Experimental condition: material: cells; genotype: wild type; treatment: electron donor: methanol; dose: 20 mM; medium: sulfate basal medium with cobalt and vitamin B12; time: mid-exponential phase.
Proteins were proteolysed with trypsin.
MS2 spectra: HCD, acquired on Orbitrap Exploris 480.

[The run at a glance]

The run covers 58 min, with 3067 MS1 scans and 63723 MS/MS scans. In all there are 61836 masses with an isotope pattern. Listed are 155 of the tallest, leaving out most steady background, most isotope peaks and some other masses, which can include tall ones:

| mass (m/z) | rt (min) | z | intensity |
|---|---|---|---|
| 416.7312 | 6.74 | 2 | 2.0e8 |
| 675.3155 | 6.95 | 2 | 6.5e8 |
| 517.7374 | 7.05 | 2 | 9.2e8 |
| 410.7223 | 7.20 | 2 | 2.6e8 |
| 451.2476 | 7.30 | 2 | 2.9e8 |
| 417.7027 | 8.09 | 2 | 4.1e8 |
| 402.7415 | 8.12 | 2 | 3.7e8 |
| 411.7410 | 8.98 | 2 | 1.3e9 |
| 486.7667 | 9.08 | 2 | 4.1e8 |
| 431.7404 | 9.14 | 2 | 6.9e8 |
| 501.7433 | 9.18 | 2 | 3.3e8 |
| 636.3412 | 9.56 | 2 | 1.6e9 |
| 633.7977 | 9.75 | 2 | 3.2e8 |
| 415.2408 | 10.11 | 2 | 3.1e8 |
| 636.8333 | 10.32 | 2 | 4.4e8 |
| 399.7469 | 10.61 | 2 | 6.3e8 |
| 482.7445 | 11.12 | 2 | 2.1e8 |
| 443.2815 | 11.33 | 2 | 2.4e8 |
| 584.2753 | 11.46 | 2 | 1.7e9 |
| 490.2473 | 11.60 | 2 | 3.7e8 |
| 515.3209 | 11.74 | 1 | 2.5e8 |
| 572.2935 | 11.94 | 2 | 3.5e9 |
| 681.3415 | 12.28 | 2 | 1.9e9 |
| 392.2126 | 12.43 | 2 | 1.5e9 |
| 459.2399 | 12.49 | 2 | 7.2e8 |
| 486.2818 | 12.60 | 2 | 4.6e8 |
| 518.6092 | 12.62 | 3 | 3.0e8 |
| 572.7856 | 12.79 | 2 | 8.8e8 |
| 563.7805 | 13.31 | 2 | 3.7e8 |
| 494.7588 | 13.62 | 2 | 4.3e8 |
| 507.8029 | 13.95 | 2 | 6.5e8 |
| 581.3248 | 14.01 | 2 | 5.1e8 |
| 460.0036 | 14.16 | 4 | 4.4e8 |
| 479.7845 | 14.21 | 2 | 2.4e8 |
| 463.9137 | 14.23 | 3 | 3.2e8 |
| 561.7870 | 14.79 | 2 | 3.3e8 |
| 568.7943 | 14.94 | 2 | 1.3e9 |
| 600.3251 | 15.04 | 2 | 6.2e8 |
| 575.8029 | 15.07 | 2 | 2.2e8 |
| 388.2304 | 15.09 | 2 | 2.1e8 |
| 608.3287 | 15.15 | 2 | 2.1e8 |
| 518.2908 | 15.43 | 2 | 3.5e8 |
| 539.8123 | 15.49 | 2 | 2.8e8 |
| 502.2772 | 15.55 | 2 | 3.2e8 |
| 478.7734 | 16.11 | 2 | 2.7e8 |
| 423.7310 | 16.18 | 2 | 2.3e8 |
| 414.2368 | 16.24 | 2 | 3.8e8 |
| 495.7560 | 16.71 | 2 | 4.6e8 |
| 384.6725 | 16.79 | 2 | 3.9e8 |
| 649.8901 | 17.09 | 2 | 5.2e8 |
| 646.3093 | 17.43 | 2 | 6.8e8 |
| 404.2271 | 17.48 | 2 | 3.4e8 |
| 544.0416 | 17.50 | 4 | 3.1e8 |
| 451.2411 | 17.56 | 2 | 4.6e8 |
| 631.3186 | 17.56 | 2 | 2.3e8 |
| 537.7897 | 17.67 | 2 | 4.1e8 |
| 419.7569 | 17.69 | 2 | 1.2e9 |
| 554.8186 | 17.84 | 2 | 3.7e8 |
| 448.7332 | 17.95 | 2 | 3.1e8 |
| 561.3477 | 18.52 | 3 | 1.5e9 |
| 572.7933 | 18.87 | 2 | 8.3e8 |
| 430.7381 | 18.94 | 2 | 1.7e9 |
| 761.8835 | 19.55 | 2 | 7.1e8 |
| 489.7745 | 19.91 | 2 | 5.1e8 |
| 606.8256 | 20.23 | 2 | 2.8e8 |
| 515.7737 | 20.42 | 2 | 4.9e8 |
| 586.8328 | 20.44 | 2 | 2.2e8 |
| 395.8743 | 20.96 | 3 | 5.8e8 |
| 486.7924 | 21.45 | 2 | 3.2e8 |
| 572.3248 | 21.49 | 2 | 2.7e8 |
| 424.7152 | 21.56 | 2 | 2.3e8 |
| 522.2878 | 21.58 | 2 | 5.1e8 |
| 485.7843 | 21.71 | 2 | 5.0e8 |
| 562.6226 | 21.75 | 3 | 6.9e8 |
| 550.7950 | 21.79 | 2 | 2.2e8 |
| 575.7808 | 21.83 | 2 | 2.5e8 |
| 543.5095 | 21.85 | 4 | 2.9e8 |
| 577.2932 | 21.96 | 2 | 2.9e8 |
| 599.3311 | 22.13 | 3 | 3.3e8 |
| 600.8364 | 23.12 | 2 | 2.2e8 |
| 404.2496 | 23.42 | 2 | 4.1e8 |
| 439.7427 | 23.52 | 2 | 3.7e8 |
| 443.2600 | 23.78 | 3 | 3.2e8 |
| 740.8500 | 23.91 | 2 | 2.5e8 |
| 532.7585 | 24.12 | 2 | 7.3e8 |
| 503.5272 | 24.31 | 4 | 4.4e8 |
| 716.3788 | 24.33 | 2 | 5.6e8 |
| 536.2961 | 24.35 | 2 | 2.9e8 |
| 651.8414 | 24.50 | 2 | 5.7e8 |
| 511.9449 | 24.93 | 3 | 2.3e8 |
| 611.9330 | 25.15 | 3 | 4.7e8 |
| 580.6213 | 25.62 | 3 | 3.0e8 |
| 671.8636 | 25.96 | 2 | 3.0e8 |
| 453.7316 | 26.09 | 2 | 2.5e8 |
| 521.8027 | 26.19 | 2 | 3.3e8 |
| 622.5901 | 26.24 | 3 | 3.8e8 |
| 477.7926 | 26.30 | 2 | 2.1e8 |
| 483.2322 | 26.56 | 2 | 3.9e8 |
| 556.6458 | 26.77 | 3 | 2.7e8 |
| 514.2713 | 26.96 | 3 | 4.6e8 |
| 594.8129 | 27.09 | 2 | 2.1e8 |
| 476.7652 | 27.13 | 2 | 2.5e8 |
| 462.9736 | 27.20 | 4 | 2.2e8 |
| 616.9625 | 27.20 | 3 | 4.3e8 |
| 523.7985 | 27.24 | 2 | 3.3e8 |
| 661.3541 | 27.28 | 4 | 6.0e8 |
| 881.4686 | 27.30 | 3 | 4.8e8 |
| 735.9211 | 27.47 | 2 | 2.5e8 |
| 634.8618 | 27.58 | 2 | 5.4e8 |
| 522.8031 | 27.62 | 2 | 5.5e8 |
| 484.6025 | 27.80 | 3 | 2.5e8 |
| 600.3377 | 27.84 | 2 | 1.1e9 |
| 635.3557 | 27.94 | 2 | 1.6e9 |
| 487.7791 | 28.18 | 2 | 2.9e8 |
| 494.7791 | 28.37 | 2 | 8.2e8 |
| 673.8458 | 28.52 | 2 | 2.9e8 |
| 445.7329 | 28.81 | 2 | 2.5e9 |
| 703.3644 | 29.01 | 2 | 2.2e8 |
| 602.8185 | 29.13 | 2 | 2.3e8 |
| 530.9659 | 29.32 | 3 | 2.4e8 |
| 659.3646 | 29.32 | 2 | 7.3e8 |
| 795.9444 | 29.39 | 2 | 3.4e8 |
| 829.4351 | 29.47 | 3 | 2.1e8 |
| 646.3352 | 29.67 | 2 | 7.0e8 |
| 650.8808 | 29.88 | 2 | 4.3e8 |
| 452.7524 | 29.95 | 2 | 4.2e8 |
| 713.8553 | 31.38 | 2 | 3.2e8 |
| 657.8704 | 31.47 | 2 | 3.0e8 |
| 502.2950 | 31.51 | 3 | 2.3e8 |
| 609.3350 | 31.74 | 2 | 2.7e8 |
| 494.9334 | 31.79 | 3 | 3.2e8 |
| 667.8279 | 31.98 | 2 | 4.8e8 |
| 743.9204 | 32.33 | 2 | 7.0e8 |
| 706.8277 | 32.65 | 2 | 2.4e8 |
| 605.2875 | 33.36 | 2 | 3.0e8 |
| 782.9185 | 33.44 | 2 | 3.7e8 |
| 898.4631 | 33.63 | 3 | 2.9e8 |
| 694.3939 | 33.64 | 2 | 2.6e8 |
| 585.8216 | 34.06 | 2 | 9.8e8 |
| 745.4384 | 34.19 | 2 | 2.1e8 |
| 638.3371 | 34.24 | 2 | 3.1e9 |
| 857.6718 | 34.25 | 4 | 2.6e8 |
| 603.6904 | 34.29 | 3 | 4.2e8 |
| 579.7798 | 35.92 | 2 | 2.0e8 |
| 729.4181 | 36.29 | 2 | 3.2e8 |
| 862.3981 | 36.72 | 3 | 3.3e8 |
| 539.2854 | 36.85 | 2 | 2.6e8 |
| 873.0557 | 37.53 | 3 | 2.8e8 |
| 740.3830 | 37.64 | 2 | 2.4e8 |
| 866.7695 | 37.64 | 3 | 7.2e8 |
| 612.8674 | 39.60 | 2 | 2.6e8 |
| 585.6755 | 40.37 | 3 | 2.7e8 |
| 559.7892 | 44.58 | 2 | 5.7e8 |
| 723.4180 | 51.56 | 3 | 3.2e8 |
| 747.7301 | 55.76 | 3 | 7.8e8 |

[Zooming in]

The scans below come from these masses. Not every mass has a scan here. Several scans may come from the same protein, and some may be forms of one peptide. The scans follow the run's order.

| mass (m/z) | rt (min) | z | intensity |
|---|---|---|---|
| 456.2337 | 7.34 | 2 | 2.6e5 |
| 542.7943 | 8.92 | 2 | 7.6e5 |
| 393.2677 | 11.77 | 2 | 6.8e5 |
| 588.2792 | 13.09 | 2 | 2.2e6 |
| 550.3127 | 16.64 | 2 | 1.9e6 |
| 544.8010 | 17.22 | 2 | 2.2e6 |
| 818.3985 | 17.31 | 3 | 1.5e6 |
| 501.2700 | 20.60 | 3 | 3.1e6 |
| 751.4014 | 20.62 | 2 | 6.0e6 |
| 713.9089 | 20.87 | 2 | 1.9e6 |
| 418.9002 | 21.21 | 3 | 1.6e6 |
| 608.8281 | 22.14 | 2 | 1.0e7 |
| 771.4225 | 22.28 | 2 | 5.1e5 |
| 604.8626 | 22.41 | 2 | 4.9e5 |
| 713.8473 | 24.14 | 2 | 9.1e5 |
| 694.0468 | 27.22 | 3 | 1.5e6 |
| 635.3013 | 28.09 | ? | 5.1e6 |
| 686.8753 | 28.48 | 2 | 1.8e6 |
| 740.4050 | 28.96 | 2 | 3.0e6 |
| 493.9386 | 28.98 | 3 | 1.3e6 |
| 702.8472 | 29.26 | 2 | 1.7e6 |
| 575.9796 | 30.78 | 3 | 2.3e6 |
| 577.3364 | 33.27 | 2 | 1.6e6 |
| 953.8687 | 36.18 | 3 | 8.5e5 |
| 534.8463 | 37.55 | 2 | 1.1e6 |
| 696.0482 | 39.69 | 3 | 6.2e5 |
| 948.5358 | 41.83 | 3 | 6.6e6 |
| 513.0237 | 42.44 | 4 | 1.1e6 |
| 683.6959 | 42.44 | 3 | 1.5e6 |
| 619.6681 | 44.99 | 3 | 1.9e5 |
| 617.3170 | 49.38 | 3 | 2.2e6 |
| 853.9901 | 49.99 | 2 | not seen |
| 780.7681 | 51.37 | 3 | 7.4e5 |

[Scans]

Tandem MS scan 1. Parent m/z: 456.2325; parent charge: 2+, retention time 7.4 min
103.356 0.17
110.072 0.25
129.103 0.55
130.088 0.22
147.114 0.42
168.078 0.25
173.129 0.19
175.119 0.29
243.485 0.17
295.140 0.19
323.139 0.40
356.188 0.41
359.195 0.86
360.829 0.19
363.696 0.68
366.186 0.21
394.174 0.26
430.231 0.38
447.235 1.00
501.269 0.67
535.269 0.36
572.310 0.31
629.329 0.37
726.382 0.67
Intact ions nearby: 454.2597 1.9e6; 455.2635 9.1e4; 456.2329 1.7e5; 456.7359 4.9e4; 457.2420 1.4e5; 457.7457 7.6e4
Leading candidate: QGPGAAAPDK (strong, 90%)
Ion assignments:
- precursor-18^2, 447.235
- y3, 359.195
- y8^2, 363.696
- y8, 726.382
- y5, 501.269
- y1-18, 129.103
- y1, 147.114
- b4-17, 323.139
- y4, 430.231
- y7, 629.329
- b7-18, 535.269
- y6, 572.310
- b5-17, 394.174
- b2-18, 168.078
- y1-17, 130.088

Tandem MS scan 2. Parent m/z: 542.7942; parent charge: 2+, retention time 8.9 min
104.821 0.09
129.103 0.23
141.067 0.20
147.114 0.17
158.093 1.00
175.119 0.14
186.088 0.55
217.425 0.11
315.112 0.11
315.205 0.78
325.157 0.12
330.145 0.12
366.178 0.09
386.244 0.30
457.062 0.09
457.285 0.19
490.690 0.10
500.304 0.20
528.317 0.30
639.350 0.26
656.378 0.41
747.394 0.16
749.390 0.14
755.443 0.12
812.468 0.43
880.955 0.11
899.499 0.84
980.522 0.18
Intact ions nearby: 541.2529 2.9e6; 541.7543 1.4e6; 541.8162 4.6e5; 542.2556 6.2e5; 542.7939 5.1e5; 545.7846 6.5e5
Leading candidate: NASGVQAAAPAK (very strong, 99%)
Ion assignments:
- a2, 158.093
- y10, 899.499
- y3, 315.205
- b2, 186.088
- y9, 812.468
- y7, 656.378
- y6, 528.317
- y4, 386.244
- y7-17, 639.350
- y1-18, 129.103
- y5, 457.285
- y1, 147.114
- b4, 330.145
- y8, 755.443

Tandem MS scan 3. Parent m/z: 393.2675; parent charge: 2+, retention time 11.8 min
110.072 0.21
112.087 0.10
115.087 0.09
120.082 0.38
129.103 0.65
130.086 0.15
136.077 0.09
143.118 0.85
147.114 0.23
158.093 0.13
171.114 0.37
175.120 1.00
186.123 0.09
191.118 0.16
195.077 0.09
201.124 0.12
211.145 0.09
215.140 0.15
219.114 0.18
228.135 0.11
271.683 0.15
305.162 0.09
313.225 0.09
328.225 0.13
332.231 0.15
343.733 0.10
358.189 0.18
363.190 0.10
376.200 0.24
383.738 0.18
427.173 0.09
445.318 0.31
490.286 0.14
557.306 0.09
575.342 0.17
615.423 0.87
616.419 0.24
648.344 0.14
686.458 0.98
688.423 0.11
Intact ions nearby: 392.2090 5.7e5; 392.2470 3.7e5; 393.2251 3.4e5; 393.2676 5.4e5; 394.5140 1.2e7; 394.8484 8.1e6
Leading candidate: VAGILGKK (very strong, 99%)
Ion assignments:
- y7, 686.458
- y6, 615.423
- a2, 143.118
- y1-18, 129.103
- b2, 171.114
- y4, 445.318
- y1, 147.114
- y1-17, 130.086
- y3, 332.231
- b3, 228.135
- y7^2, 343.733
- int GK, 186.123

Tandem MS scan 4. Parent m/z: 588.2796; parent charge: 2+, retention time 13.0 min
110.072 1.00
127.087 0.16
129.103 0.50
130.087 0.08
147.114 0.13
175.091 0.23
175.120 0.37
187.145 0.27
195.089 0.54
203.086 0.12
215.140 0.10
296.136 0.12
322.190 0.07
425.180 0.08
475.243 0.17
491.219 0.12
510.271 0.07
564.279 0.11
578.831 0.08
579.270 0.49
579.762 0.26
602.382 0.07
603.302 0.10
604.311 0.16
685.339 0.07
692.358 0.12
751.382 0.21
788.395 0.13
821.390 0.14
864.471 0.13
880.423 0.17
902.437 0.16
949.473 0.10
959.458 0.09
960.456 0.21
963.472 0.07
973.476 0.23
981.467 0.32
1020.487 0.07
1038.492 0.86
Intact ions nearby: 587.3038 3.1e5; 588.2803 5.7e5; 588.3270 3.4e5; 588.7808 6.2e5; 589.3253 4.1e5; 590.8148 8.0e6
Leading candidate: HGTEFISNDR (very strong, 99%)
Ion assignments:
- immonium H, 110.072
- y9, 1038.492
- b2, 195.089
- precursor-18^2, 579.270
- y1, 175.120
- y8, 981.467
- precursor-17^2, 579.762
- y6, 751.382
- y7, 880.423
- y5, 604.311
- y4, 491.219
- b3, 296.136
- b4, 425.180
- y8-18, 963.472
- y9-18, 1020.487
- b6, 685.339

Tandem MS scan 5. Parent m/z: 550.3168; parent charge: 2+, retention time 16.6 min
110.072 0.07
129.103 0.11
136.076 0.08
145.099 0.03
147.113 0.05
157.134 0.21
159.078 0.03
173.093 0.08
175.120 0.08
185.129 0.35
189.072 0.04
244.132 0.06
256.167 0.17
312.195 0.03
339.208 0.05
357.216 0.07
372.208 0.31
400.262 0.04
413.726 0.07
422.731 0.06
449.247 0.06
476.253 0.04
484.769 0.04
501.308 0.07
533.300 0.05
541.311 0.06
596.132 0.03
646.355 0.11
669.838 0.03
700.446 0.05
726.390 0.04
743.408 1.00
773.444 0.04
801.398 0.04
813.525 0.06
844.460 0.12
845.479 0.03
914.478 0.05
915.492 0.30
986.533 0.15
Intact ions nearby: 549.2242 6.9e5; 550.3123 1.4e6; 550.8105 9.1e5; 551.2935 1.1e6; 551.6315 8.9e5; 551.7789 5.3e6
Leading candidate: IAATPGLETAR (strong, 90%)
Ion assignments:
- y7, 743.408
- b2, 185.129
- y7^2, 372.208
- y9, 915.492
- a2, 157.134
- b3, 256.167
- y10, 986.533
- y8, 844.460
- y6, 646.355
- y1, 175.120
- int AT, 173.093
- y8-18^2, 413.726
- b4, 357.216
- y8^2, 422.731
- y9-18^2, 449.247
- precursor-18^2, 541.311
- int AAT, 244.132
- b4-18, 339.208
- y4, 476.253
- int AT-28, 145.099

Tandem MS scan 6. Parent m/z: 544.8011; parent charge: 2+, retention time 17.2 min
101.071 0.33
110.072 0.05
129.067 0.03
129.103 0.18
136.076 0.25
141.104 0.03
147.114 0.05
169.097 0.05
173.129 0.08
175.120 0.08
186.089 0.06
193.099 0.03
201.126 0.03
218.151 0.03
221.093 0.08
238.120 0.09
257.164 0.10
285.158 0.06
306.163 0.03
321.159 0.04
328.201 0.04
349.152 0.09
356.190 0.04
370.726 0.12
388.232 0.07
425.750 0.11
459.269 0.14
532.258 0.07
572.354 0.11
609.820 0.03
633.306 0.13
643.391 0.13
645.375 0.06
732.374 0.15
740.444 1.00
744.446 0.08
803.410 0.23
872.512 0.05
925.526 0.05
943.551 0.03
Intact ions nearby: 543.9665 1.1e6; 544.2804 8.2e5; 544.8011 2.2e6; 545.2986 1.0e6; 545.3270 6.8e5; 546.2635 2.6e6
Leading candidate: YGQPALAAAAR (very strong, 99%)
Ion assignments:
- y8, 740.444
- immonium Q, 101.071
- immonium Y, 136.076
- y5, 459.269
- y7, 643.391
- y8^2, 370.726
- y6, 572.354
- b3, 349.152
- y1, 175.120
- b2, 221.093
- y4, 388.232
- int GQ, 186.089
- int AAAA, 285.158
- y10, 925.526
- int PA, 169.097
- a3, 321.159
- int PA-28, 141.104
- a2, 193.099

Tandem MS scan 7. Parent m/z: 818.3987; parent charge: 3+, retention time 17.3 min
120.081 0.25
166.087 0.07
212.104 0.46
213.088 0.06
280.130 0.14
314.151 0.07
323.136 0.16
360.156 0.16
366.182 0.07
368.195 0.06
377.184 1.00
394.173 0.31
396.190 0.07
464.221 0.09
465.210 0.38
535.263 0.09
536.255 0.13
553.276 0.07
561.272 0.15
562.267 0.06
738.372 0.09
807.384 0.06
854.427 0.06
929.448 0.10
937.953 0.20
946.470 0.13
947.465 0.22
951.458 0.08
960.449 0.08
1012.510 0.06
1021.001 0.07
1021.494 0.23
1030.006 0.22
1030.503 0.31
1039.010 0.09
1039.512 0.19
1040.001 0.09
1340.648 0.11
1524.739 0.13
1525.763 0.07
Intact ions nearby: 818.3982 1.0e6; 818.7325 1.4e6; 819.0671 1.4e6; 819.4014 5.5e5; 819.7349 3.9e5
Leading candidate: QGPGAAAPDKAGKDQTPASGSPSPNF (strong, 90%)
Ion assignments:
- y3, 377.184
- int PN, 212.104
- b6-17, 465.210
- b23-17^2, 1030.503
- b5-17, 394.173
- immonium F, 120.081
- b11-17, 947.465
- b23-18^2, 1030.006
- b21-18^2, 937.953
- b23^2+i, 1039.512
- y3-17, 360.156
- b4-17, 323.136
- y5, 561.272
- y2, 280.130
- b7-17, 536.255
- b11-18, 946.470
- b7-18, 535.263
- y4, 464.221
- b16-18^2, 738.372
- b23^2, 1039.010
- y10, 960.449
- y1, 166.087
- b7, 553.276
- int PSPN, 396.190
- int PGAAA, 368.195
- int PD, 213.088

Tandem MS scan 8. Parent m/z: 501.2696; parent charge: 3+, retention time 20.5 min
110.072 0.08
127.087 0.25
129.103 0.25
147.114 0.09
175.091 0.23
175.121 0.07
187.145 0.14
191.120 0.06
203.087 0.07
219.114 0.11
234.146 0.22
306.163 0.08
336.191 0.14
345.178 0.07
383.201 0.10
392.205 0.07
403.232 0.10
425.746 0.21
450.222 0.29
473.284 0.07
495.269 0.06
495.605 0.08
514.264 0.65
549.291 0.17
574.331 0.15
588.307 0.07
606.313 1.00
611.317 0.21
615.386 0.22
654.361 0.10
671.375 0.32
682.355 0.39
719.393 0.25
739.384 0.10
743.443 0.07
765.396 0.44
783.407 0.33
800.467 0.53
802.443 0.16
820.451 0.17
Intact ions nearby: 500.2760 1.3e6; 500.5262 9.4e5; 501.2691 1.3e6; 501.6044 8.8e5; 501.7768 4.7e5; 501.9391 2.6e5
Leading candidate: ERIDPATLGVSESK (very strong, 99%)
Ion assignments:
- y6, 606.313
- b4, 514.264
- b7-18, 765.396
- b6, 682.355
- b7, 783.407
- y4, 450.222
- y1-18, 129.103
- y7, 719.393
- y2, 234.146
- b5, 611.317
- y8, 820.451
- y5, 549.291
- y8-18, 802.443
- a6, 654.361
- b7-18^2, 383.201
- y1, 147.114
- precursor-18^3+i, 495.605
- b5^2, 306.163
- y3-18, 345.178
- y6-18, 588.307
- b7^2, 392.205
- b3-18^2, 191.120
- precursor-18^3, 495.269
Probable second peptide in the scan: AMGQLVVER (2+), giving y1 175.121, b2 203.087, y3 403.232, y5 615.386, y6 743.443, y7 800.467

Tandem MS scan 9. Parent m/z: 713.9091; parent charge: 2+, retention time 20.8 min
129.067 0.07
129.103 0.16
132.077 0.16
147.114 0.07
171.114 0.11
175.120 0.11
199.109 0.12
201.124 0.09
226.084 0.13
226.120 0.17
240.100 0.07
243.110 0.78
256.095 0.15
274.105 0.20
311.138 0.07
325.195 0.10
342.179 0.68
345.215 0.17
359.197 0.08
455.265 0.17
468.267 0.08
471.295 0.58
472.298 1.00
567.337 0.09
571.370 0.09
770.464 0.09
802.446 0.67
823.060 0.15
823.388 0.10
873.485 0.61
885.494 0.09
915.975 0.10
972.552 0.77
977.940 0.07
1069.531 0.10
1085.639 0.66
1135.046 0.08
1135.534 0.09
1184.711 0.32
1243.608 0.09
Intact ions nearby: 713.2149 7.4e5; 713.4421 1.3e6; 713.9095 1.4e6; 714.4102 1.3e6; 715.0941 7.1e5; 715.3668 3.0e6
Leading candidate: NQVIVAPTTAAVSR (strong, 90%)
Ion assignments:
- b2, 243.110
- y10, 972.552
- b3, 342.179
- y8, 802.446
- y11, 1085.639
- y9, 873.485
- y12, 1184.711
- b4, 455.265
- b2-17, 226.084
- int PT, 199.109
- int VA, 171.114
- y1, 175.120

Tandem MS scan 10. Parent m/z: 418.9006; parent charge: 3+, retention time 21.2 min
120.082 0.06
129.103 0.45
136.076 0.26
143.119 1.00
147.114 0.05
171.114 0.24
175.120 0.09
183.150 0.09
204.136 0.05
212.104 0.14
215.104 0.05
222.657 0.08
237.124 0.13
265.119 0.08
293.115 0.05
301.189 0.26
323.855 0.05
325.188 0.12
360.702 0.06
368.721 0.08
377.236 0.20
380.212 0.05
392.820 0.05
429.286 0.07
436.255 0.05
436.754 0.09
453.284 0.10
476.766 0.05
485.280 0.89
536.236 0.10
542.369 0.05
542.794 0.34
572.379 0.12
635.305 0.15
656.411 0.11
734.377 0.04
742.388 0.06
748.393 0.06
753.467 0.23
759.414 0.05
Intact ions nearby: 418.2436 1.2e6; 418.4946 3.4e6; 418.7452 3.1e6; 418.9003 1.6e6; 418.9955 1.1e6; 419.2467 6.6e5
Leading candidate: AVDPIAEDLRR (very strong, 99%)
Ion assignments:
- a2, 143.119
- y8^2, 485.280
- y9^2, 542.794
- b2, 171.114
- y1, 175.120
- y7^2, 436.754
- y3^2, 222.657
- y6-17, 742.388
- y6, 759.414
- y6^2, 380.212
- y8^3, 323.855
- int VD, 215.104
- y8-17^2, 476.766
Probable second peptide in the scan: AVYEKDVLPNLKPGK (4+), giving y1 147.114, y2 204.136, y3 301.189, y4 429.286, y5 542.369, y6 656.411, y7 753.467

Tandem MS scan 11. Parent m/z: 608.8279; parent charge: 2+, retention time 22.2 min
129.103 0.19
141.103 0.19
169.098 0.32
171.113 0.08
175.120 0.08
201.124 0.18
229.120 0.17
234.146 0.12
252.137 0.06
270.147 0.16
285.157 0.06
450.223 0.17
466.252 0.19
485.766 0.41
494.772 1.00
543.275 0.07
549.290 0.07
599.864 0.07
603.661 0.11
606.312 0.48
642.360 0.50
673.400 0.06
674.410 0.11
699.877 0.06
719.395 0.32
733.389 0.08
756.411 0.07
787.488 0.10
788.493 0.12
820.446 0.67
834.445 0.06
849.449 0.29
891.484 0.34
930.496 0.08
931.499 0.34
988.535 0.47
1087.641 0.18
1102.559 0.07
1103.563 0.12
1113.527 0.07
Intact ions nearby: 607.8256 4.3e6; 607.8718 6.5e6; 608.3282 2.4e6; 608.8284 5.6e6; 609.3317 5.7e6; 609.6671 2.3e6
Against scan 8, the neutral mass is about 285.15 Da lighter. The peaks in common include scan 8's y2, y4, y5, y6, y7 and y8. Moved by the same mass: scan 8's b4 to 229.120 (b2 here).
Leading candidate: IDPATLGVSESK (very strong, 99%)
Ion assignments:
- y10^2, 494.772
- y8, 820.446
- y6, 606.312
- y10, 988.535
- y10-18^2, 485.766
- y9, 891.484
- int PA, 169.098
- y7, 719.395
- int PA-28, 141.103
- y1-18, 129.103
- a2, 201.124
- b2, 229.120
- y4, 450.223
- int PAT, 270.147
- y2, 234.146
- y11, 1103.563
- int LG, 171.113
- y11-18^2, 543.275
- y5, 549.290
- int PAT-18, 252.137

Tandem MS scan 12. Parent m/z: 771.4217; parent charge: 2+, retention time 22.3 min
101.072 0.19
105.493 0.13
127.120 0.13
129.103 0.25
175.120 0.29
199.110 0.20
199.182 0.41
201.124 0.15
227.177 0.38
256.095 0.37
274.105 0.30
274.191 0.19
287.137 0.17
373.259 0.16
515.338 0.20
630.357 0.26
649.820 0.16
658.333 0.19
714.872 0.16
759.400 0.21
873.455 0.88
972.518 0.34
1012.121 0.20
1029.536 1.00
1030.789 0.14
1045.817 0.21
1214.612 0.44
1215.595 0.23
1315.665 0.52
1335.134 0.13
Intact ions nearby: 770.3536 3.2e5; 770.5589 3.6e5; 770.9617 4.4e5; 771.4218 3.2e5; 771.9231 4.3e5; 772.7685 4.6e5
Leading candidate: LLTGQGVNEDAAVVR (very strong, 99%)
Ion assignments:
- y10, 1029.536
- y8, 873.455
- y13, 1315.665
- y12, 1214.612
- a2, 199.182
- b2, 227.177
- y9, 972.518
- y1, 175.120
- y6, 630.357
- y7, 759.400
- y5, 515.338
- immonium Q, 101.072
- y2, 274.191
- y13^2, 658.333
- int TGQ, 287.137
- y14^2, 714.872
- y3, 373.259
- y13-17^2, 649.820

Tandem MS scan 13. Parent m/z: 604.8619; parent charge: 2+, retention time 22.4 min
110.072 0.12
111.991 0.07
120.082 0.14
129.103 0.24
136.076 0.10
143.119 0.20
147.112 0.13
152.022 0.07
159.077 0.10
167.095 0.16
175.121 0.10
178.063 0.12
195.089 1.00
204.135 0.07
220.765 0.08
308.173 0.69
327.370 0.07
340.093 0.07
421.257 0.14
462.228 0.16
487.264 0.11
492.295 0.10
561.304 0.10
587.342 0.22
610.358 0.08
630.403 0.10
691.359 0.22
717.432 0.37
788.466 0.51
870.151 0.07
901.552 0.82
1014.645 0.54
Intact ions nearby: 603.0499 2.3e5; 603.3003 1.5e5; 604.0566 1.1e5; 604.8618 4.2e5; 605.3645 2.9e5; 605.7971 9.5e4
Leading candidate: GHILASATLIGR (very strong, 99%)
Ion assignments:
- b2, 195.089
- y9, 901.552
- b3, 308.173
- y10, 1014.645
- y8, 788.466
- y7, 717.432
- a2, 167.095
- b4, 421.257
- immonium H, 110.072
- y1, 175.121
- y6, 630.403
- int AS, 159.077
- b5, 492.295

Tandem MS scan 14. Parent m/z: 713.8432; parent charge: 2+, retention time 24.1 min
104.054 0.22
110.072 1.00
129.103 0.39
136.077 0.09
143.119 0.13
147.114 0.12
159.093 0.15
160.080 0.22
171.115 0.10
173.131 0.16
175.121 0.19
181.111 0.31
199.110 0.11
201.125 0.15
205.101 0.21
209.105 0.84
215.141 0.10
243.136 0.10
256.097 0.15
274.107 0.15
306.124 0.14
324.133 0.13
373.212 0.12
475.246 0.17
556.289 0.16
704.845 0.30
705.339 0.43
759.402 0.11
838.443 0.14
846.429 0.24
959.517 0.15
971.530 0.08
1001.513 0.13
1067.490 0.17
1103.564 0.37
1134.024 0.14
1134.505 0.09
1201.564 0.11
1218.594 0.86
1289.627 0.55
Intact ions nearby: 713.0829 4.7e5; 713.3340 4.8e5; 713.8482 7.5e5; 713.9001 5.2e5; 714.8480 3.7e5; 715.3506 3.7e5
Leading candidate: HADGSLSGLNGWGR (strong, 90%)
Ion assignments:
- immonium H, 110.072
- y12, 1218.594
- b2, 209.105
- y13, 1289.627
- precursor-17^2, 705.339
- y11, 1103.564
- a2, 181.111
- precursor-18^2, 704.845
- y8, 846.429
- y1, 175.121
- y4, 475.246
- int SL-28, 173.131
- immonium W, 159.093
- y9, 959.517
- int SL, 201.125
- b3-18, 306.124
- b3, 324.133
- int GL-28, 143.119
- y12-17, 1201.564
- y7, 759.402
- int GL, 171.115

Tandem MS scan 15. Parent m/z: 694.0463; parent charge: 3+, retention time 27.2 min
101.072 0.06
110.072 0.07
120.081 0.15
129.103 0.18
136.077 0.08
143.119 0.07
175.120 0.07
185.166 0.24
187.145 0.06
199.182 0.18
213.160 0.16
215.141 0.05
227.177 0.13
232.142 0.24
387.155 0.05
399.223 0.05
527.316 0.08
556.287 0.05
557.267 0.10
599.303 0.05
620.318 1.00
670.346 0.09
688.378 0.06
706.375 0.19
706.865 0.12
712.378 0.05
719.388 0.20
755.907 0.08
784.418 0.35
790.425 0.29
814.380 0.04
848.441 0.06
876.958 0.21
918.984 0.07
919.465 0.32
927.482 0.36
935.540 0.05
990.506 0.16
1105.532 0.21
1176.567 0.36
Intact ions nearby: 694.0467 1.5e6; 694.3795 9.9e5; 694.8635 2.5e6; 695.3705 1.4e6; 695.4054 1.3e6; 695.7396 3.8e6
Compared with scan 12, the neutral mass is about 538.29 Da heavier. The peaks in common include that scan's b2 and y1. Moved by the same mass, divided by the ion's charge: that scan's y13^2 to 927.482 (y18^2 here).
Leading candidate: LLTGQGVNEDAAVVRLPDGR (strong, 90%)
Ion assignments:
- y18^2, 927.482
- y15^2, 784.418
- y2, 232.142
- y17^2, 876.958
- y13^2, 706.375
- a2, 199.182
- b2, 227.177
- y14^2, 755.907
- y10^2, 527.316
- y1, 175.120
- y16^2, 848.441
- immonium Q, 101.072
- precursor-17^3, 688.378
- int EDAA, 387.155
Probable second peptide in the scan: VLADAEAVPGFSGR (2+), giving b2 213.160, b6 599.303, y6 620.318, b7 670.346, y7 719.388, y8 790.425, y9 919.465, y10 990.506, y11 1105.532, y12 1176.567

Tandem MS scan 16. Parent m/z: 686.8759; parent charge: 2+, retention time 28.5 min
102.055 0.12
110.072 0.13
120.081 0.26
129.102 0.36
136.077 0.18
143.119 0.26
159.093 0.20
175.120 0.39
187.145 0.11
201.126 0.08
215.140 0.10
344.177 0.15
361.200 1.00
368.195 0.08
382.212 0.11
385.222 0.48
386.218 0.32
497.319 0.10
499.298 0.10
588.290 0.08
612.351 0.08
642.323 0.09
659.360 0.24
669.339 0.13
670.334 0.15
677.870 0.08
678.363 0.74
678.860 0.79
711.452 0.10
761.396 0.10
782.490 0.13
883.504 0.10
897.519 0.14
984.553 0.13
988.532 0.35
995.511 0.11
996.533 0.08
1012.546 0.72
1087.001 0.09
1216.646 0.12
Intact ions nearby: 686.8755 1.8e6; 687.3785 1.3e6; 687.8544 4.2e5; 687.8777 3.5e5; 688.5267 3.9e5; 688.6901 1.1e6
Leading candidate: RLDQVLSAEWR (very strong, 99%)
Ion assignments:
- y2, 361.200
- precursor-17^2+i, 678.860
- precursor-17^2, 678.363
- b9, 1012.546
- b3, 385.222
- y1, 175.120
- y8, 988.532
- immonium W, 159.093
- y2-17, 344.177
- a9, 984.553
- immonium E, 102.055
- y10, 1216.646
- b9-17, 995.511
- b8, 883.504
- y6, 761.396
- precursor-18^2, 677.870
- b3-17, 368.195
- int LS, 201.126
- b5, 612.351

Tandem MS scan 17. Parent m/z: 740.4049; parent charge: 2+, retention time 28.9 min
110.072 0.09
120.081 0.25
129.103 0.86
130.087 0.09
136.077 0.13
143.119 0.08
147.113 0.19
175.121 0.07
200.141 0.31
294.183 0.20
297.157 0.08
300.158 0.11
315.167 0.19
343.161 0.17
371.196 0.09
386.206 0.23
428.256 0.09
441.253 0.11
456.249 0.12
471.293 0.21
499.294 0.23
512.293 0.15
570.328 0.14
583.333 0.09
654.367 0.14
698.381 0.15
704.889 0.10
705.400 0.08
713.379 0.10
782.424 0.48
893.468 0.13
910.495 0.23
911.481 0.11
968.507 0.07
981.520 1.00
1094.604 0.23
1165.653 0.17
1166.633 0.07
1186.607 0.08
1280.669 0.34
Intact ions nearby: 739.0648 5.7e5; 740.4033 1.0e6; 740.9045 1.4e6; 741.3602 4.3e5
Leading candidate: AKDAIAQGAAAAFFK (very strong, 99%)
Ion assignments:
- y10, 981.520
- y1-18, 129.103
- y8, 782.424
- y13, 1280.669
- b2, 200.141
- immonium F, 120.081
- b5, 499.294
- y9, 910.495
- b4, 386.206
- y11, 1094.604
- a5, 471.293
- y2, 294.183
- b3, 315.167
- y1, 147.113
- y12, 1165.653
- b7, 698.381
- y4, 512.293
- y6, 654.367
- b6, 570.328
- y9-17, 893.468
- y3, 441.253
- int DAI, 300.158
- y14^2, 704.889
- y1-17, 130.087
- y5, 583.333
- int DAIA, 371.196
- int KDAI, 428.256
- b3-18, 297.157
- b11, 968.507

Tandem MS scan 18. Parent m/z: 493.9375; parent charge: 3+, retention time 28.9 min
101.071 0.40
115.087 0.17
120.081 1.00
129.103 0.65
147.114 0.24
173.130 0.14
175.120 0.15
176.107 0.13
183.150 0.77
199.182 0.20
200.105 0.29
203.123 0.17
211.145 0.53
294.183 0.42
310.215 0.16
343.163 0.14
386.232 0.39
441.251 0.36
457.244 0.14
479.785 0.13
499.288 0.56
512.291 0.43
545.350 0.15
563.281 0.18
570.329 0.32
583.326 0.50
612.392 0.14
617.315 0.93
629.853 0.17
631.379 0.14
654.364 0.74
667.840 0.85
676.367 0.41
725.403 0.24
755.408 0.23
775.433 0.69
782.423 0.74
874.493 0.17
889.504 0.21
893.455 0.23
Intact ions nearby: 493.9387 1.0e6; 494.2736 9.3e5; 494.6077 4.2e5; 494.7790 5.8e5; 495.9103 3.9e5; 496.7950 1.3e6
The same neutral mass as scan 17, in a different charge state and at about the same time. Shared peaks include scan 17's b6, y1, y2, y3, y4, y5, y6 and y8.
Leading candidate: AKDAIAQGAAAAFFK (very strong, 99%)
Ion assignments:
- immonium F, 120.081
- y8, 782.423
- y6, 654.364
- y1-18, 129.103
- b5, 499.288
- y5, 583.326
- y4, 512.291
- y2, 294.183
- immonium Q, 101.071
- y3, 441.251
- b6, 570.329
- int AQ, 200.105
- y1, 147.114
- y7, 725.403
- y9-17, 893.455
- b8, 755.408

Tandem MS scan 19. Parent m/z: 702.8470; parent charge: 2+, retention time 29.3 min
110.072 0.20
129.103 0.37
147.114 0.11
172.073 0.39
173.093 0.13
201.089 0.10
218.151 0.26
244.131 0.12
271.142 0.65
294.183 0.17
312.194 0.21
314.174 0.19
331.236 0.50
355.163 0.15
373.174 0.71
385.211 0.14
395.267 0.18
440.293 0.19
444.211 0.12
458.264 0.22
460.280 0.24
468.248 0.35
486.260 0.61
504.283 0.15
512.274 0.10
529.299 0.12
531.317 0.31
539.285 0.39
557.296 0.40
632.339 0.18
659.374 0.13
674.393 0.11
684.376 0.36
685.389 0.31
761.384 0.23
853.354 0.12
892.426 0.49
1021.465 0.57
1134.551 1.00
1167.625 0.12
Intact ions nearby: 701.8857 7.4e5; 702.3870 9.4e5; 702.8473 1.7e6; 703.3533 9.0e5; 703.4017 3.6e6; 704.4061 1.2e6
Leading candidate: NGVLEMESQLER (very strong, 99%)
Ion assignments:
- y9, 1134.551
- b3, 271.142
- y8, 1021.465
- y7, 892.426
- b2, 172.073
- y6, 761.384
- y5, 632.339

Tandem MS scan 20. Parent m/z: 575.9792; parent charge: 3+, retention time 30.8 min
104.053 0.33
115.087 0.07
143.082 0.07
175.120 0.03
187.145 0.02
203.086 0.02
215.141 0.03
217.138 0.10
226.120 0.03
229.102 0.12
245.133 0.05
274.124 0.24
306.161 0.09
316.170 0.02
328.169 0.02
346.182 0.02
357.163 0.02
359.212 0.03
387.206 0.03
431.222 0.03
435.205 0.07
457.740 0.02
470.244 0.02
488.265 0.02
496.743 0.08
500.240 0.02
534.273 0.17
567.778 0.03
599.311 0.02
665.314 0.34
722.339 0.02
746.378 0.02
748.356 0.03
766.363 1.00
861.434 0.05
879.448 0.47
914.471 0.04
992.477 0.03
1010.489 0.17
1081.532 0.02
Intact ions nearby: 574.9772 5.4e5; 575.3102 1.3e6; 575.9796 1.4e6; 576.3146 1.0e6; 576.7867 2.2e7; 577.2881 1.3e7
Leading candidate: PQTLTLASPAFVHMGR (strong, 90%)
Ion assignments:
- immonium M, 104.053
- y8, 914.471
- y1, 175.120
- b2, 226.120
- y4, 500.240
- y8^2, 457.740
- y6, 746.378
- y5, 599.311
Probable second peptide in the scan: AAMLTMVEMR (2+), giving b2 143.082, b3 274.124, y2 306.161, b4 387.206, y3 435.205, y4 534.273, y5 665.314, y6 766.363, y7 879.448, y8 1010.489, y9 1081.532

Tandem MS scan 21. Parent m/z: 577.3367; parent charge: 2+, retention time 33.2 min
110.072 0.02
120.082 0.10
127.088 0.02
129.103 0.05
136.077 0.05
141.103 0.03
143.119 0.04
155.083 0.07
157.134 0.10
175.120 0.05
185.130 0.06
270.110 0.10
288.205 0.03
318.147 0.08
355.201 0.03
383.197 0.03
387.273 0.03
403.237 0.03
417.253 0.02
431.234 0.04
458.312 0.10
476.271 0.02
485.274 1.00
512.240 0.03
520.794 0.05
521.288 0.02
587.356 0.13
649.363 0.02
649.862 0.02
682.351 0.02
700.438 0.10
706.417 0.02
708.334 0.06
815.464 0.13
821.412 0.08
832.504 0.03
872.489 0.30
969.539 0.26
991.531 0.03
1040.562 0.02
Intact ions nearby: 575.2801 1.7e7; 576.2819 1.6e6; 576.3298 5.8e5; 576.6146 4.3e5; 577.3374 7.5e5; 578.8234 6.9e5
Leading candidate: IAPGDLEAVLR (very strong, 99%)
Ion assignments:
- y9^2, 485.274
- y8, 872.489
- y9, 969.539
- y5, 587.356
- y7, 815.464
- int PGD, 270.110
- y4, 458.312
- y6, 700.438
- a2, 157.134
- int PG, 155.083
- b2, 185.130
- y10^2, 520.794
- y1, 175.120
- y2, 288.205
- int PGDL, 383.197
- y3, 387.273
- int PGDLE, 512.240
- int PG-28, 127.088
- y9-18^2, 476.271

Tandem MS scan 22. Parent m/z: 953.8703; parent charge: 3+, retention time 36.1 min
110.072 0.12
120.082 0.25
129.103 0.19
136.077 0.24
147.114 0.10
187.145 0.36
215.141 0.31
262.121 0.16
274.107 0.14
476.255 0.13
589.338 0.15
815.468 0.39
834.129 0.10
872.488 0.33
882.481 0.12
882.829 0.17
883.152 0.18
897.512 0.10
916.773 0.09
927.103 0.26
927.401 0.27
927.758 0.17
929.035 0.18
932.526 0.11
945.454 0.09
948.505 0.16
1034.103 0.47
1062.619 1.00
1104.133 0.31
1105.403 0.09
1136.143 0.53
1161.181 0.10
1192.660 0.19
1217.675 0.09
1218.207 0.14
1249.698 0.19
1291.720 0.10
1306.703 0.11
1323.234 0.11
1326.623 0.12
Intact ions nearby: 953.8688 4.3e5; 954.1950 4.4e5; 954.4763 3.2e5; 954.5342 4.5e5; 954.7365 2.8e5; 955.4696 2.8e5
Leading candidate: TLFNLM[+15.9949]GPLLNPARPTHQILGVPTSR (strong, 90%)
Ion assignments:
- y20^2, 1062.619
- y21^2, 1136.143
- y19^2, 1034.103
- y15^2, 815.468
- a2, 187.145
- y16^2, 872.488
- y21-64^2, 1104.133
- b2, 215.141
- immonium F, 120.082
- y23^2, 1249.698
- y17^2, 929.035
- int FN, 262.121
- b5, 589.338
- b4, 476.255
- immonium H, 110.072
- y24^2, 1323.234

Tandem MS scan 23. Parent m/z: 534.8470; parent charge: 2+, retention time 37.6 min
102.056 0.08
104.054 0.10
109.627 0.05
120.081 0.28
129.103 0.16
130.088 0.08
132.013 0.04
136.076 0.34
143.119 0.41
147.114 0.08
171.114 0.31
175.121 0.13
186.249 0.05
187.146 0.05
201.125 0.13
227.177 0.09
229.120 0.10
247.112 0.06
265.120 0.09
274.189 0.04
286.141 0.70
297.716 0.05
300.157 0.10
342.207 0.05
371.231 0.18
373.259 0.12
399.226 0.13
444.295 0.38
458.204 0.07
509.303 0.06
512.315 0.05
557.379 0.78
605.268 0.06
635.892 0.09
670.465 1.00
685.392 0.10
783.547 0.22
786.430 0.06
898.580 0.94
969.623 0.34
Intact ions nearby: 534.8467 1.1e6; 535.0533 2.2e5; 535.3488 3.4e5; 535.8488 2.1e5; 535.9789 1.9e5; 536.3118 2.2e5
Leading candidate: VADILLAVVR (very strong, 99%)
Ion assignments:
- y6, 670.465
- y8, 898.580
- y5, 557.379
- b3, 286.141
- a2, 143.119
- y4, 444.295
- y9, 969.623
- b2, 171.114
- y7, 783.547
- a4, 371.231
- b4, 399.226
- int DI-28, 201.125
- y1, 175.121
- y3, 373.259
- int ADI, 300.157
- int DI, 229.120
- int IL, 227.177
- int DIL, 342.207
- b5, 512.315
- y2, 274.189

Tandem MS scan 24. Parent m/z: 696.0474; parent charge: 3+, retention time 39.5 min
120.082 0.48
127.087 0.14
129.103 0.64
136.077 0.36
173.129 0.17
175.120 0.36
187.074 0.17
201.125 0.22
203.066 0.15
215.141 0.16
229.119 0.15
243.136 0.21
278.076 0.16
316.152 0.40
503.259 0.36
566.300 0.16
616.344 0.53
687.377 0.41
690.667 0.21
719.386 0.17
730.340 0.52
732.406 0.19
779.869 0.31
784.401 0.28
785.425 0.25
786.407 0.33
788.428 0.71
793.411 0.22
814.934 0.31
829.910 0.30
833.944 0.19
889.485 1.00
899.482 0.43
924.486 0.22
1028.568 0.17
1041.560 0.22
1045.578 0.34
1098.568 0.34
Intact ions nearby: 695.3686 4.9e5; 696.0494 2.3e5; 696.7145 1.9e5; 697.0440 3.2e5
Leading candidate: TKGEAAVEIAAGVTTALEQAR (very strong, 98%)
Ion assignments:
- y8, 889.485
- y7, 788.428
- y5, 616.344
- b9, 899.482
- y6, 687.377
- y1, 175.120
- y4, 503.259
- b12, 1098.568
- y10, 1045.578
- b8, 786.407
- int VT, 201.125
- b11, 1041.560
- int EI, 243.136
- int VT-28, 173.129
- int GE, 187.074
- int EI-28, 215.141
- int VE, 229.119

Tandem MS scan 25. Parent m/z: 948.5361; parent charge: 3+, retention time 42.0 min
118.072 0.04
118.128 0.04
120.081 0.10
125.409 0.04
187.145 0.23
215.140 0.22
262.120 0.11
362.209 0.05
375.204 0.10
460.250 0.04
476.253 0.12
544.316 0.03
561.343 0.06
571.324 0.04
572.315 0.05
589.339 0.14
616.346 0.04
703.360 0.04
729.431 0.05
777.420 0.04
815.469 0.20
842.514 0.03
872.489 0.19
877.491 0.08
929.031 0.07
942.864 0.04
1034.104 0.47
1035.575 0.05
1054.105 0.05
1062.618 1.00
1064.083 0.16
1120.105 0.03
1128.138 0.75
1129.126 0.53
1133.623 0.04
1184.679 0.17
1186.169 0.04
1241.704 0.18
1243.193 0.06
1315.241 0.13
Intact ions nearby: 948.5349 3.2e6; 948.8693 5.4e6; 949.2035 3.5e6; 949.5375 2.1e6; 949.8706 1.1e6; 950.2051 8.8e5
Against scan 22, the neutral mass is about 16.00 Da lighter. The peaks in common include scan 22's b2, b4, b5, y15^2, y16^2, y17^2, y19^2 and y20^2. Shifted by that mass, divided by the ion's charge: scan 22's y21^2 to 1128.138, y23^2 to 1241.704, y24^2 to 1315.241.
Leading candidate: TLFNLMGPLLNPARPTHQILGVPTSR (very strong, 99%)
Ion assignments:
- y20^2, 1062.618
- y21^2, 1128.138
- y19^2, 1034.104
- a2, 187.145
- b2, 215.140
- y15^2, 815.469
- y16^2, 872.489
- y23^2, 1241.704
- y22^2, 1184.679
- b5, 589.339
- y24^2, 1315.241
- b4, 476.253
- int FN, 262.120
- immonium F, 120.081
- int LFN, 375.204
- y17^2, 929.031
- a5, 561.343
- b5-17, 572.315
- b3, 362.209
- y20-17^2, 1054.105
- y7, 729.431
- y4, 460.250
- b5-18, 571.324
- b6-17, 703.360
- precursor-17^3, 942.864
- y6, 616.346
- y8, 842.514

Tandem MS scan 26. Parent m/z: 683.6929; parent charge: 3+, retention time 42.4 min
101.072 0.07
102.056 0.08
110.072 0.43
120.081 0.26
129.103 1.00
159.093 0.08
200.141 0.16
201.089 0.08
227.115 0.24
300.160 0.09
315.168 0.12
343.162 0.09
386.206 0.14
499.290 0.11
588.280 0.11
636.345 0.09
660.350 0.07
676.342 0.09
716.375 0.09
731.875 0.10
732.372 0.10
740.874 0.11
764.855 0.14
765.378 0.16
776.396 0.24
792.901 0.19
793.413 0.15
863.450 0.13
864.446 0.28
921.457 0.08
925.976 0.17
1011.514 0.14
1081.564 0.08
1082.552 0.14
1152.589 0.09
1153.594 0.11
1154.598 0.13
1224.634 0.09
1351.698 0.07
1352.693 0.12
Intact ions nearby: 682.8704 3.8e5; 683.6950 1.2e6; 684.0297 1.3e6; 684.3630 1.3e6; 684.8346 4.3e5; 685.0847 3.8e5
Compared with scan 17, this peptide measures about 569.26 Da heavier. Recurring here: that scan's b2, b3, b4 and b5. Moved by the same mass: that scan's y1 to 716.375 (y6 here), y2 to 863.450 (y7 here), y5 to 1152.589 (y10 here), y8 to 1351.698 (y13 here).
Leading candidate: AKDAIAQGAAAAFFKDVFHA (very strong, 99%)
Ion assignments:
- immonium H, 110.072
- immonium F, 120.081
- y2, 227.115
- b2, 200.141
- b4, 386.206
- y10+2i, 1154.598
- y7, 863.450
- b3, 315.168
- b5, 499.290
- y5, 588.280
- y10+i, 1153.594
- int DAI, 300.160
- y13^2, 676.342
- y6, 716.375
- y10, 1152.589
- immonium Q, 101.072
- y13, 1351.698

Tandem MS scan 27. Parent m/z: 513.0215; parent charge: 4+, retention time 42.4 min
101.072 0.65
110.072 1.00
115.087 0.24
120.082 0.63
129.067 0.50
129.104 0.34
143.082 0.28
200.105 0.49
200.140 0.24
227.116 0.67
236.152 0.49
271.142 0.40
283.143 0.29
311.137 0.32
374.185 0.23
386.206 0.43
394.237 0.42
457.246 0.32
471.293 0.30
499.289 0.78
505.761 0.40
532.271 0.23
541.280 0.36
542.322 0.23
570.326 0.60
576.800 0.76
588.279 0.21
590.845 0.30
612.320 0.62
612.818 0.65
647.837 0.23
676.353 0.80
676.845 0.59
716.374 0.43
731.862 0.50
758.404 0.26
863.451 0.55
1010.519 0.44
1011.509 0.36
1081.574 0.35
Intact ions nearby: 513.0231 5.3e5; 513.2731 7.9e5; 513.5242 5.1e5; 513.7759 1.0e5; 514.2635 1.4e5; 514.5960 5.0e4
The same neutral mass as scan 26, at another charge and at about the same time. The peaks in common include that scan's b2, b4, b5, y2, y5, y6, y7 and y13^2.
Leading candidate: AKDAIAQGAAAAFFKDVFHA (very strong, 99%)
Ion assignments:
- immonium H, 110.072
- y13^2, 676.353
- b5, 499.289
- y10^2, 576.800
- y2, 227.116
- y11^2+i, 612.818
- immonium Q, 101.072
- immonium F, 120.082
- y11^2, 612.320
- b6, 570.326
- y7, 863.451
- int GA, 129.067
- y14-17^2, 731.862
- int AQ, 200.105
- y8, 1010.519
- y6, 716.374
- b4, 386.206
- y8^2, 505.761
- int GAAA, 271.142
- y9^2, 541.280
- a5, 471.293
- int AA, 143.082
- b2, 200.140
- int AA-28, 115.087
- y3, 374.185
- y12^2, 647.837
- y9-18^2, 532.271
- y5, 588.279

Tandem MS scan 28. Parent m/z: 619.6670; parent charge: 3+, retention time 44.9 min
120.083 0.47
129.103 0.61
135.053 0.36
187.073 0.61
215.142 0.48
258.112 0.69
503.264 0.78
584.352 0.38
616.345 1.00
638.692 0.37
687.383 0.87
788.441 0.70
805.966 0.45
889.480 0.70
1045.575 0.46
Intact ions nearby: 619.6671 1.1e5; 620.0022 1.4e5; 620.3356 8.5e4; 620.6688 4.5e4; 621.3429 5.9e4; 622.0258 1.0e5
Compared with scan 24, the neutral mass is about 229.14 Da lighter. The peaks in common include that scan's y4, y5, y6, y7, y8 and y10.
Leading candidate: GEAAVEIAAGVTTALEQAR (strong, 90%)
Ion assignments:
- y5, 616.345
- y6, 687.383
- y4, 503.264
- y7, 788.441
- y8, 889.480
- b3, 258.112
- b2, 187.073
- y10, 1045.575

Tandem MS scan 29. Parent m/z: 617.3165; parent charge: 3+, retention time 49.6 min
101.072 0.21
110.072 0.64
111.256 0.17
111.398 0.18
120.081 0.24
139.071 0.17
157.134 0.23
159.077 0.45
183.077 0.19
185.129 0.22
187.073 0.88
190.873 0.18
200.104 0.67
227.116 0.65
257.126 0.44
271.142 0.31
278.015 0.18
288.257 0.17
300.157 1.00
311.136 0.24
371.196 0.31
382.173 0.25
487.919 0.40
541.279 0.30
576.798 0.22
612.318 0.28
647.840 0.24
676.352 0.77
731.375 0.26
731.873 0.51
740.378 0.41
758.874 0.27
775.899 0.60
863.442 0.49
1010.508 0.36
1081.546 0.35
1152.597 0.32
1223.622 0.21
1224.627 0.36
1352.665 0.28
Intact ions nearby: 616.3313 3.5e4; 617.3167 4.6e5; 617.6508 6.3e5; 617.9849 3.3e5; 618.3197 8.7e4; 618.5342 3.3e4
Against scan 26, this peptide measures about 199.13 Da lighter. Recurring here: scan 26's y2, y7, y10 and y13^2. Shifted by that mass: scan 26's b4 to 187.073 (b2 here), b5 to 300.157 (b3 here).
Leading candidate: DAIAQGAAAAFFKDVFHA (very strong, 99%)
Ion assignments:
- b3, 300.157
- b2, 187.073
- y13^2, 676.352
- int AQ, 200.104
- y2, 227.116
- immonium H, 110.072
- y15^2, 775.899
- y14-17^2, 731.873
- y7, 863.442
- a2, 159.077
- int AQG, 257.126
- y14^2, 740.378
- y8, 1010.508
- y9, 1081.546
- y10, 1152.597
- int GAAA, 271.142
- b4, 371.196
- y9^2, 541.279
- y11^2, 612.318
- y14-18^2, 731.375
- y12^2, 647.840
- immonium F, 120.081
- int AI-28, 157.134
- y10^2, 576.798
- int AI, 185.129
- y11, 1223.622
- immonium Q, 101.072

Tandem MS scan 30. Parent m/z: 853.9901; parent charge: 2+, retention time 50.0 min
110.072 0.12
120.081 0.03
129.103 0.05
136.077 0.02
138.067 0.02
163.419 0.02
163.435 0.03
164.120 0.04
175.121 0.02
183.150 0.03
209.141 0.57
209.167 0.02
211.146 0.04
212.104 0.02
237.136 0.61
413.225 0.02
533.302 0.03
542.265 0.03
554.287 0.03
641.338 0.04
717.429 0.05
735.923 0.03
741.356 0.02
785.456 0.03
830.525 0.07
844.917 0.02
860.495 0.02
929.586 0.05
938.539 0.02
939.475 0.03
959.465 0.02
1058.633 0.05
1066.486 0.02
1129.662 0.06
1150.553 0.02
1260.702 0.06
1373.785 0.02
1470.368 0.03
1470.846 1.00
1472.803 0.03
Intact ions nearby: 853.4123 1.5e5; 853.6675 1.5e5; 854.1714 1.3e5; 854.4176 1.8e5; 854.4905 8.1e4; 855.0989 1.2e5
Leading candidate: HVPLMAEVLALTGLSR (very strong, 99%)
Ion assignments:
- y14, 1470.846
- b2, 237.136
- a2, 209.141
- immonium H, 110.072
- y8, 830.525
- y12, 1260.702
- y11, 1129.662
- y10, 1058.633
- y7, 717.429
- y9, 929.586
- int PLMAEV, 641.338
- int PL, 211.146
- int PL-28, 183.150
- y14^2, 735.923
- int PLMAE, 542.265
- y5, 533.302
- y15^2, 785.456
- y1, 175.121
- y13, 1373.785
- int PLMA, 413.225

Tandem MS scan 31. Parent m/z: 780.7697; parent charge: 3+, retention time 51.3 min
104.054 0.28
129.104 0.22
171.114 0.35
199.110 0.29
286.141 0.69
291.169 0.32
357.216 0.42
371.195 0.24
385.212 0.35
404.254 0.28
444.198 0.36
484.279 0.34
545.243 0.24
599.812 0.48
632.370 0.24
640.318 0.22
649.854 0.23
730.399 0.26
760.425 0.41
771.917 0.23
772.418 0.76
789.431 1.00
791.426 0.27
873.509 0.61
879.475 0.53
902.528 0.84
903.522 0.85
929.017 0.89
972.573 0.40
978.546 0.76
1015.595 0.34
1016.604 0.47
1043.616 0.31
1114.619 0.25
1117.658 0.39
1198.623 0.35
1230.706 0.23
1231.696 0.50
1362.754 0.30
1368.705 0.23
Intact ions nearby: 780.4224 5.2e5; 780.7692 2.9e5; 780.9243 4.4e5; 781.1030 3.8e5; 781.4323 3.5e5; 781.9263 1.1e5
Leading candidate: LGDVVVSGRDEAVAVLQEVLSGK (very strong, 99%)
Ion assignments:
- y18^2, 929.017
- y19^2, 978.546
- b3, 286.141
- y8, 873.509
- y17^2, 879.475
- b12^2, 599.812
- a4, 357.216
- y7, 760.425
- y9, 972.573
- b12, 1198.623
- b2, 171.114
- b4, 385.212
- b5, 484.279
- y3, 291.169
- y10, 1043.616
- y4, 404.254
- y6, 632.370
- int LQE, 371.195
- b14, 1368.705
- y1-18, 129.104

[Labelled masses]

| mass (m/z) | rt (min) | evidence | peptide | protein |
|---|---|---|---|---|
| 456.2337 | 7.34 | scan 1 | QGPGAAAPDK | Uncharacterized protein (A0A4P6HH85) |
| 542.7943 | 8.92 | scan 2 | NASGVQAAAPAK | Secretion protein HlyD (A0A4V0YR65) |
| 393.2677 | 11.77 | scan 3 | VAGILGKK | Secretion protein HlyD (A0A4V0YR65) |
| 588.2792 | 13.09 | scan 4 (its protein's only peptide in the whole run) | HGTEFISNDR | HprK-related kinase B (A0A4P6HJE0) (rests on one peptide) |
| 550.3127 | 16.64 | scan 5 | IAATPGLETAR | diguanylate cyclase (A0A4P6HPD5) |
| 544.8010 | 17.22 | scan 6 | YGQPALAAAAR | diguanylate cyclase (A0A4P6HPD5) |
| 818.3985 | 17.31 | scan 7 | QGPGAAAPDKAGKDQTPASGSPSPNF | Uncharacterized protein (A0A4P6HH85) |
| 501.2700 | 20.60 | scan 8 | ERIDPATLGVSESK | trpD |
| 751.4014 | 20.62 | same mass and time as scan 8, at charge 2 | ERIDPATLGVSESK | trpD |
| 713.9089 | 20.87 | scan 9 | NQVIVAPTTAAVSR | diguanylate cyclase (A0A4P6HPD5) |
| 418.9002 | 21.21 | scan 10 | AVDPIAEDLRR | diguanylate cyclase (A0A4P6HPD5) |
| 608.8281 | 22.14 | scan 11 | IDPATLGVSESK | trpD |
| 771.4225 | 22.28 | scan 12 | LLTGQGVNEDAAVVR | selD |
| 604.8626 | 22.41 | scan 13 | GHILASATLIGR | YbhB/YbcL family Raf kinase inhibitor-like protein (A0A4V0YRC5) |
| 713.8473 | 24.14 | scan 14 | HADGSLSGLNGWGR | YbhB/YbcL family Raf kinase inhibitor-like protein (A0A4V0YRC5) |
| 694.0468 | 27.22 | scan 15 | LLTGQGVNEDAAVVRLPDGR | selD |
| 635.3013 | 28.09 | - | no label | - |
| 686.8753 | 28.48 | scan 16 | RLDQVLSAEWR | diguanylate cyclase (A0A4P6HPD5) |
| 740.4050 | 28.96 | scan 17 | AKDAIAQGAAAAFFK | trpD |
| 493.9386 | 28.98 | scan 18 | AKDAIAQGAAAAFFK | trpD |
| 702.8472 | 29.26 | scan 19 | NGVLEMESQLER | diguanylate cyclase (A0A4P6HPD5) |
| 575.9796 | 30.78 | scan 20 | PQTLTLASPAFVHMGR | YbhB/YbcL family Raf kinase inhibitor-like protein (A0A4V0YRC5) |
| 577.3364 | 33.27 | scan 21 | IAPGDLEAVLR | selD |
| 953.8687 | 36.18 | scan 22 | TLFNLM[+15.9949]GPLLNPARPTHQILGVPTSR | trpD |
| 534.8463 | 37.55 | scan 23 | VADILLAVVR | diguanylate cyclase (A0A4P6HPD5) |
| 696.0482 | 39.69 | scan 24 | TKGEAAVEIAAGVTTALEQAR | trpD |
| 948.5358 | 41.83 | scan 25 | TLFNLMGPLLNPARPTHQILGVPTSR | trpD |
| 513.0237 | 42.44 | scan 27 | AKDAIAQGAAAAFFKDVFHA | trpD |
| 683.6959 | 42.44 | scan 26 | AKDAIAQGAAAAFFKDVFHA | trpD |
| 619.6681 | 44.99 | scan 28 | GEAAVEIAAGVTTALEQAR | trpD |
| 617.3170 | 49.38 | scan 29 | DAIAQGAAAAFFKDVFHA | trpD |
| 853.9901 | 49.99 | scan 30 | HVPLMAEVLALTGLSR | trpD |
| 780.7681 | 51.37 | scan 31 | LGDVVVSGRDEAVAVLQEVLSGK | trpD |

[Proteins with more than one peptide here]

- Scans 1 and 7: 2 peptides of Uncharacterized protein (C3Y92_00700, A0A4P6HH85, Solidesulfovibrio carbinolicus). These scans cover residues 95-120 of its 120 residues.
- Scans 2 and 3: 2 peptides of Secretion protein HlyD (C3Y92_16380, A0A4V0YR65, Solidesulfovibrio carbinolicus). These scans cover residues 30-41 and 311-318 of its 371 residues.
- Scans 5, 6, 9, 10, 16, 19 and 23: 7 peptides of diguanylate cyclase (C3Y92_18660, A0A4P6HPD5, Solidesulfovibrio carbinolicus). These scans cover residues 58-69, 93-103, 220-230, 268-278, 418-428, 466-475 and 557-570 of its 572 residues.
- Scans 8, 11, 17, 18, 22, 24, 25, 26, 27, 28, 29, 30 and 31: 10 peptides of Anthranilate phosphoribosyltransferase (trpD, A0A4P6HNZ5, Solidesulfovibrio carbinolicus). These scans cover residues 48-68, 175-216, 248-284 and 317-336 of its 336 residues.
- Scans 12, 15 and 21: 3 peptides of Selenide, water dikinase (selD, A0A4P6HK79, Solidesulfovibrio carbinolicus). These scans cover residues 18-28 and 38-57 of its 348 residues.
- Scans 13, 14 and 20: 3 peptides of YbhB/YbcL family Raf kinase inhibitor-like protein (C3Y92_19600, A0A4V0YRC5, Solidesulfovibrio carbinolicus). These scans cover residues 2-17, 84-97 and 140-151 of its 155 residues.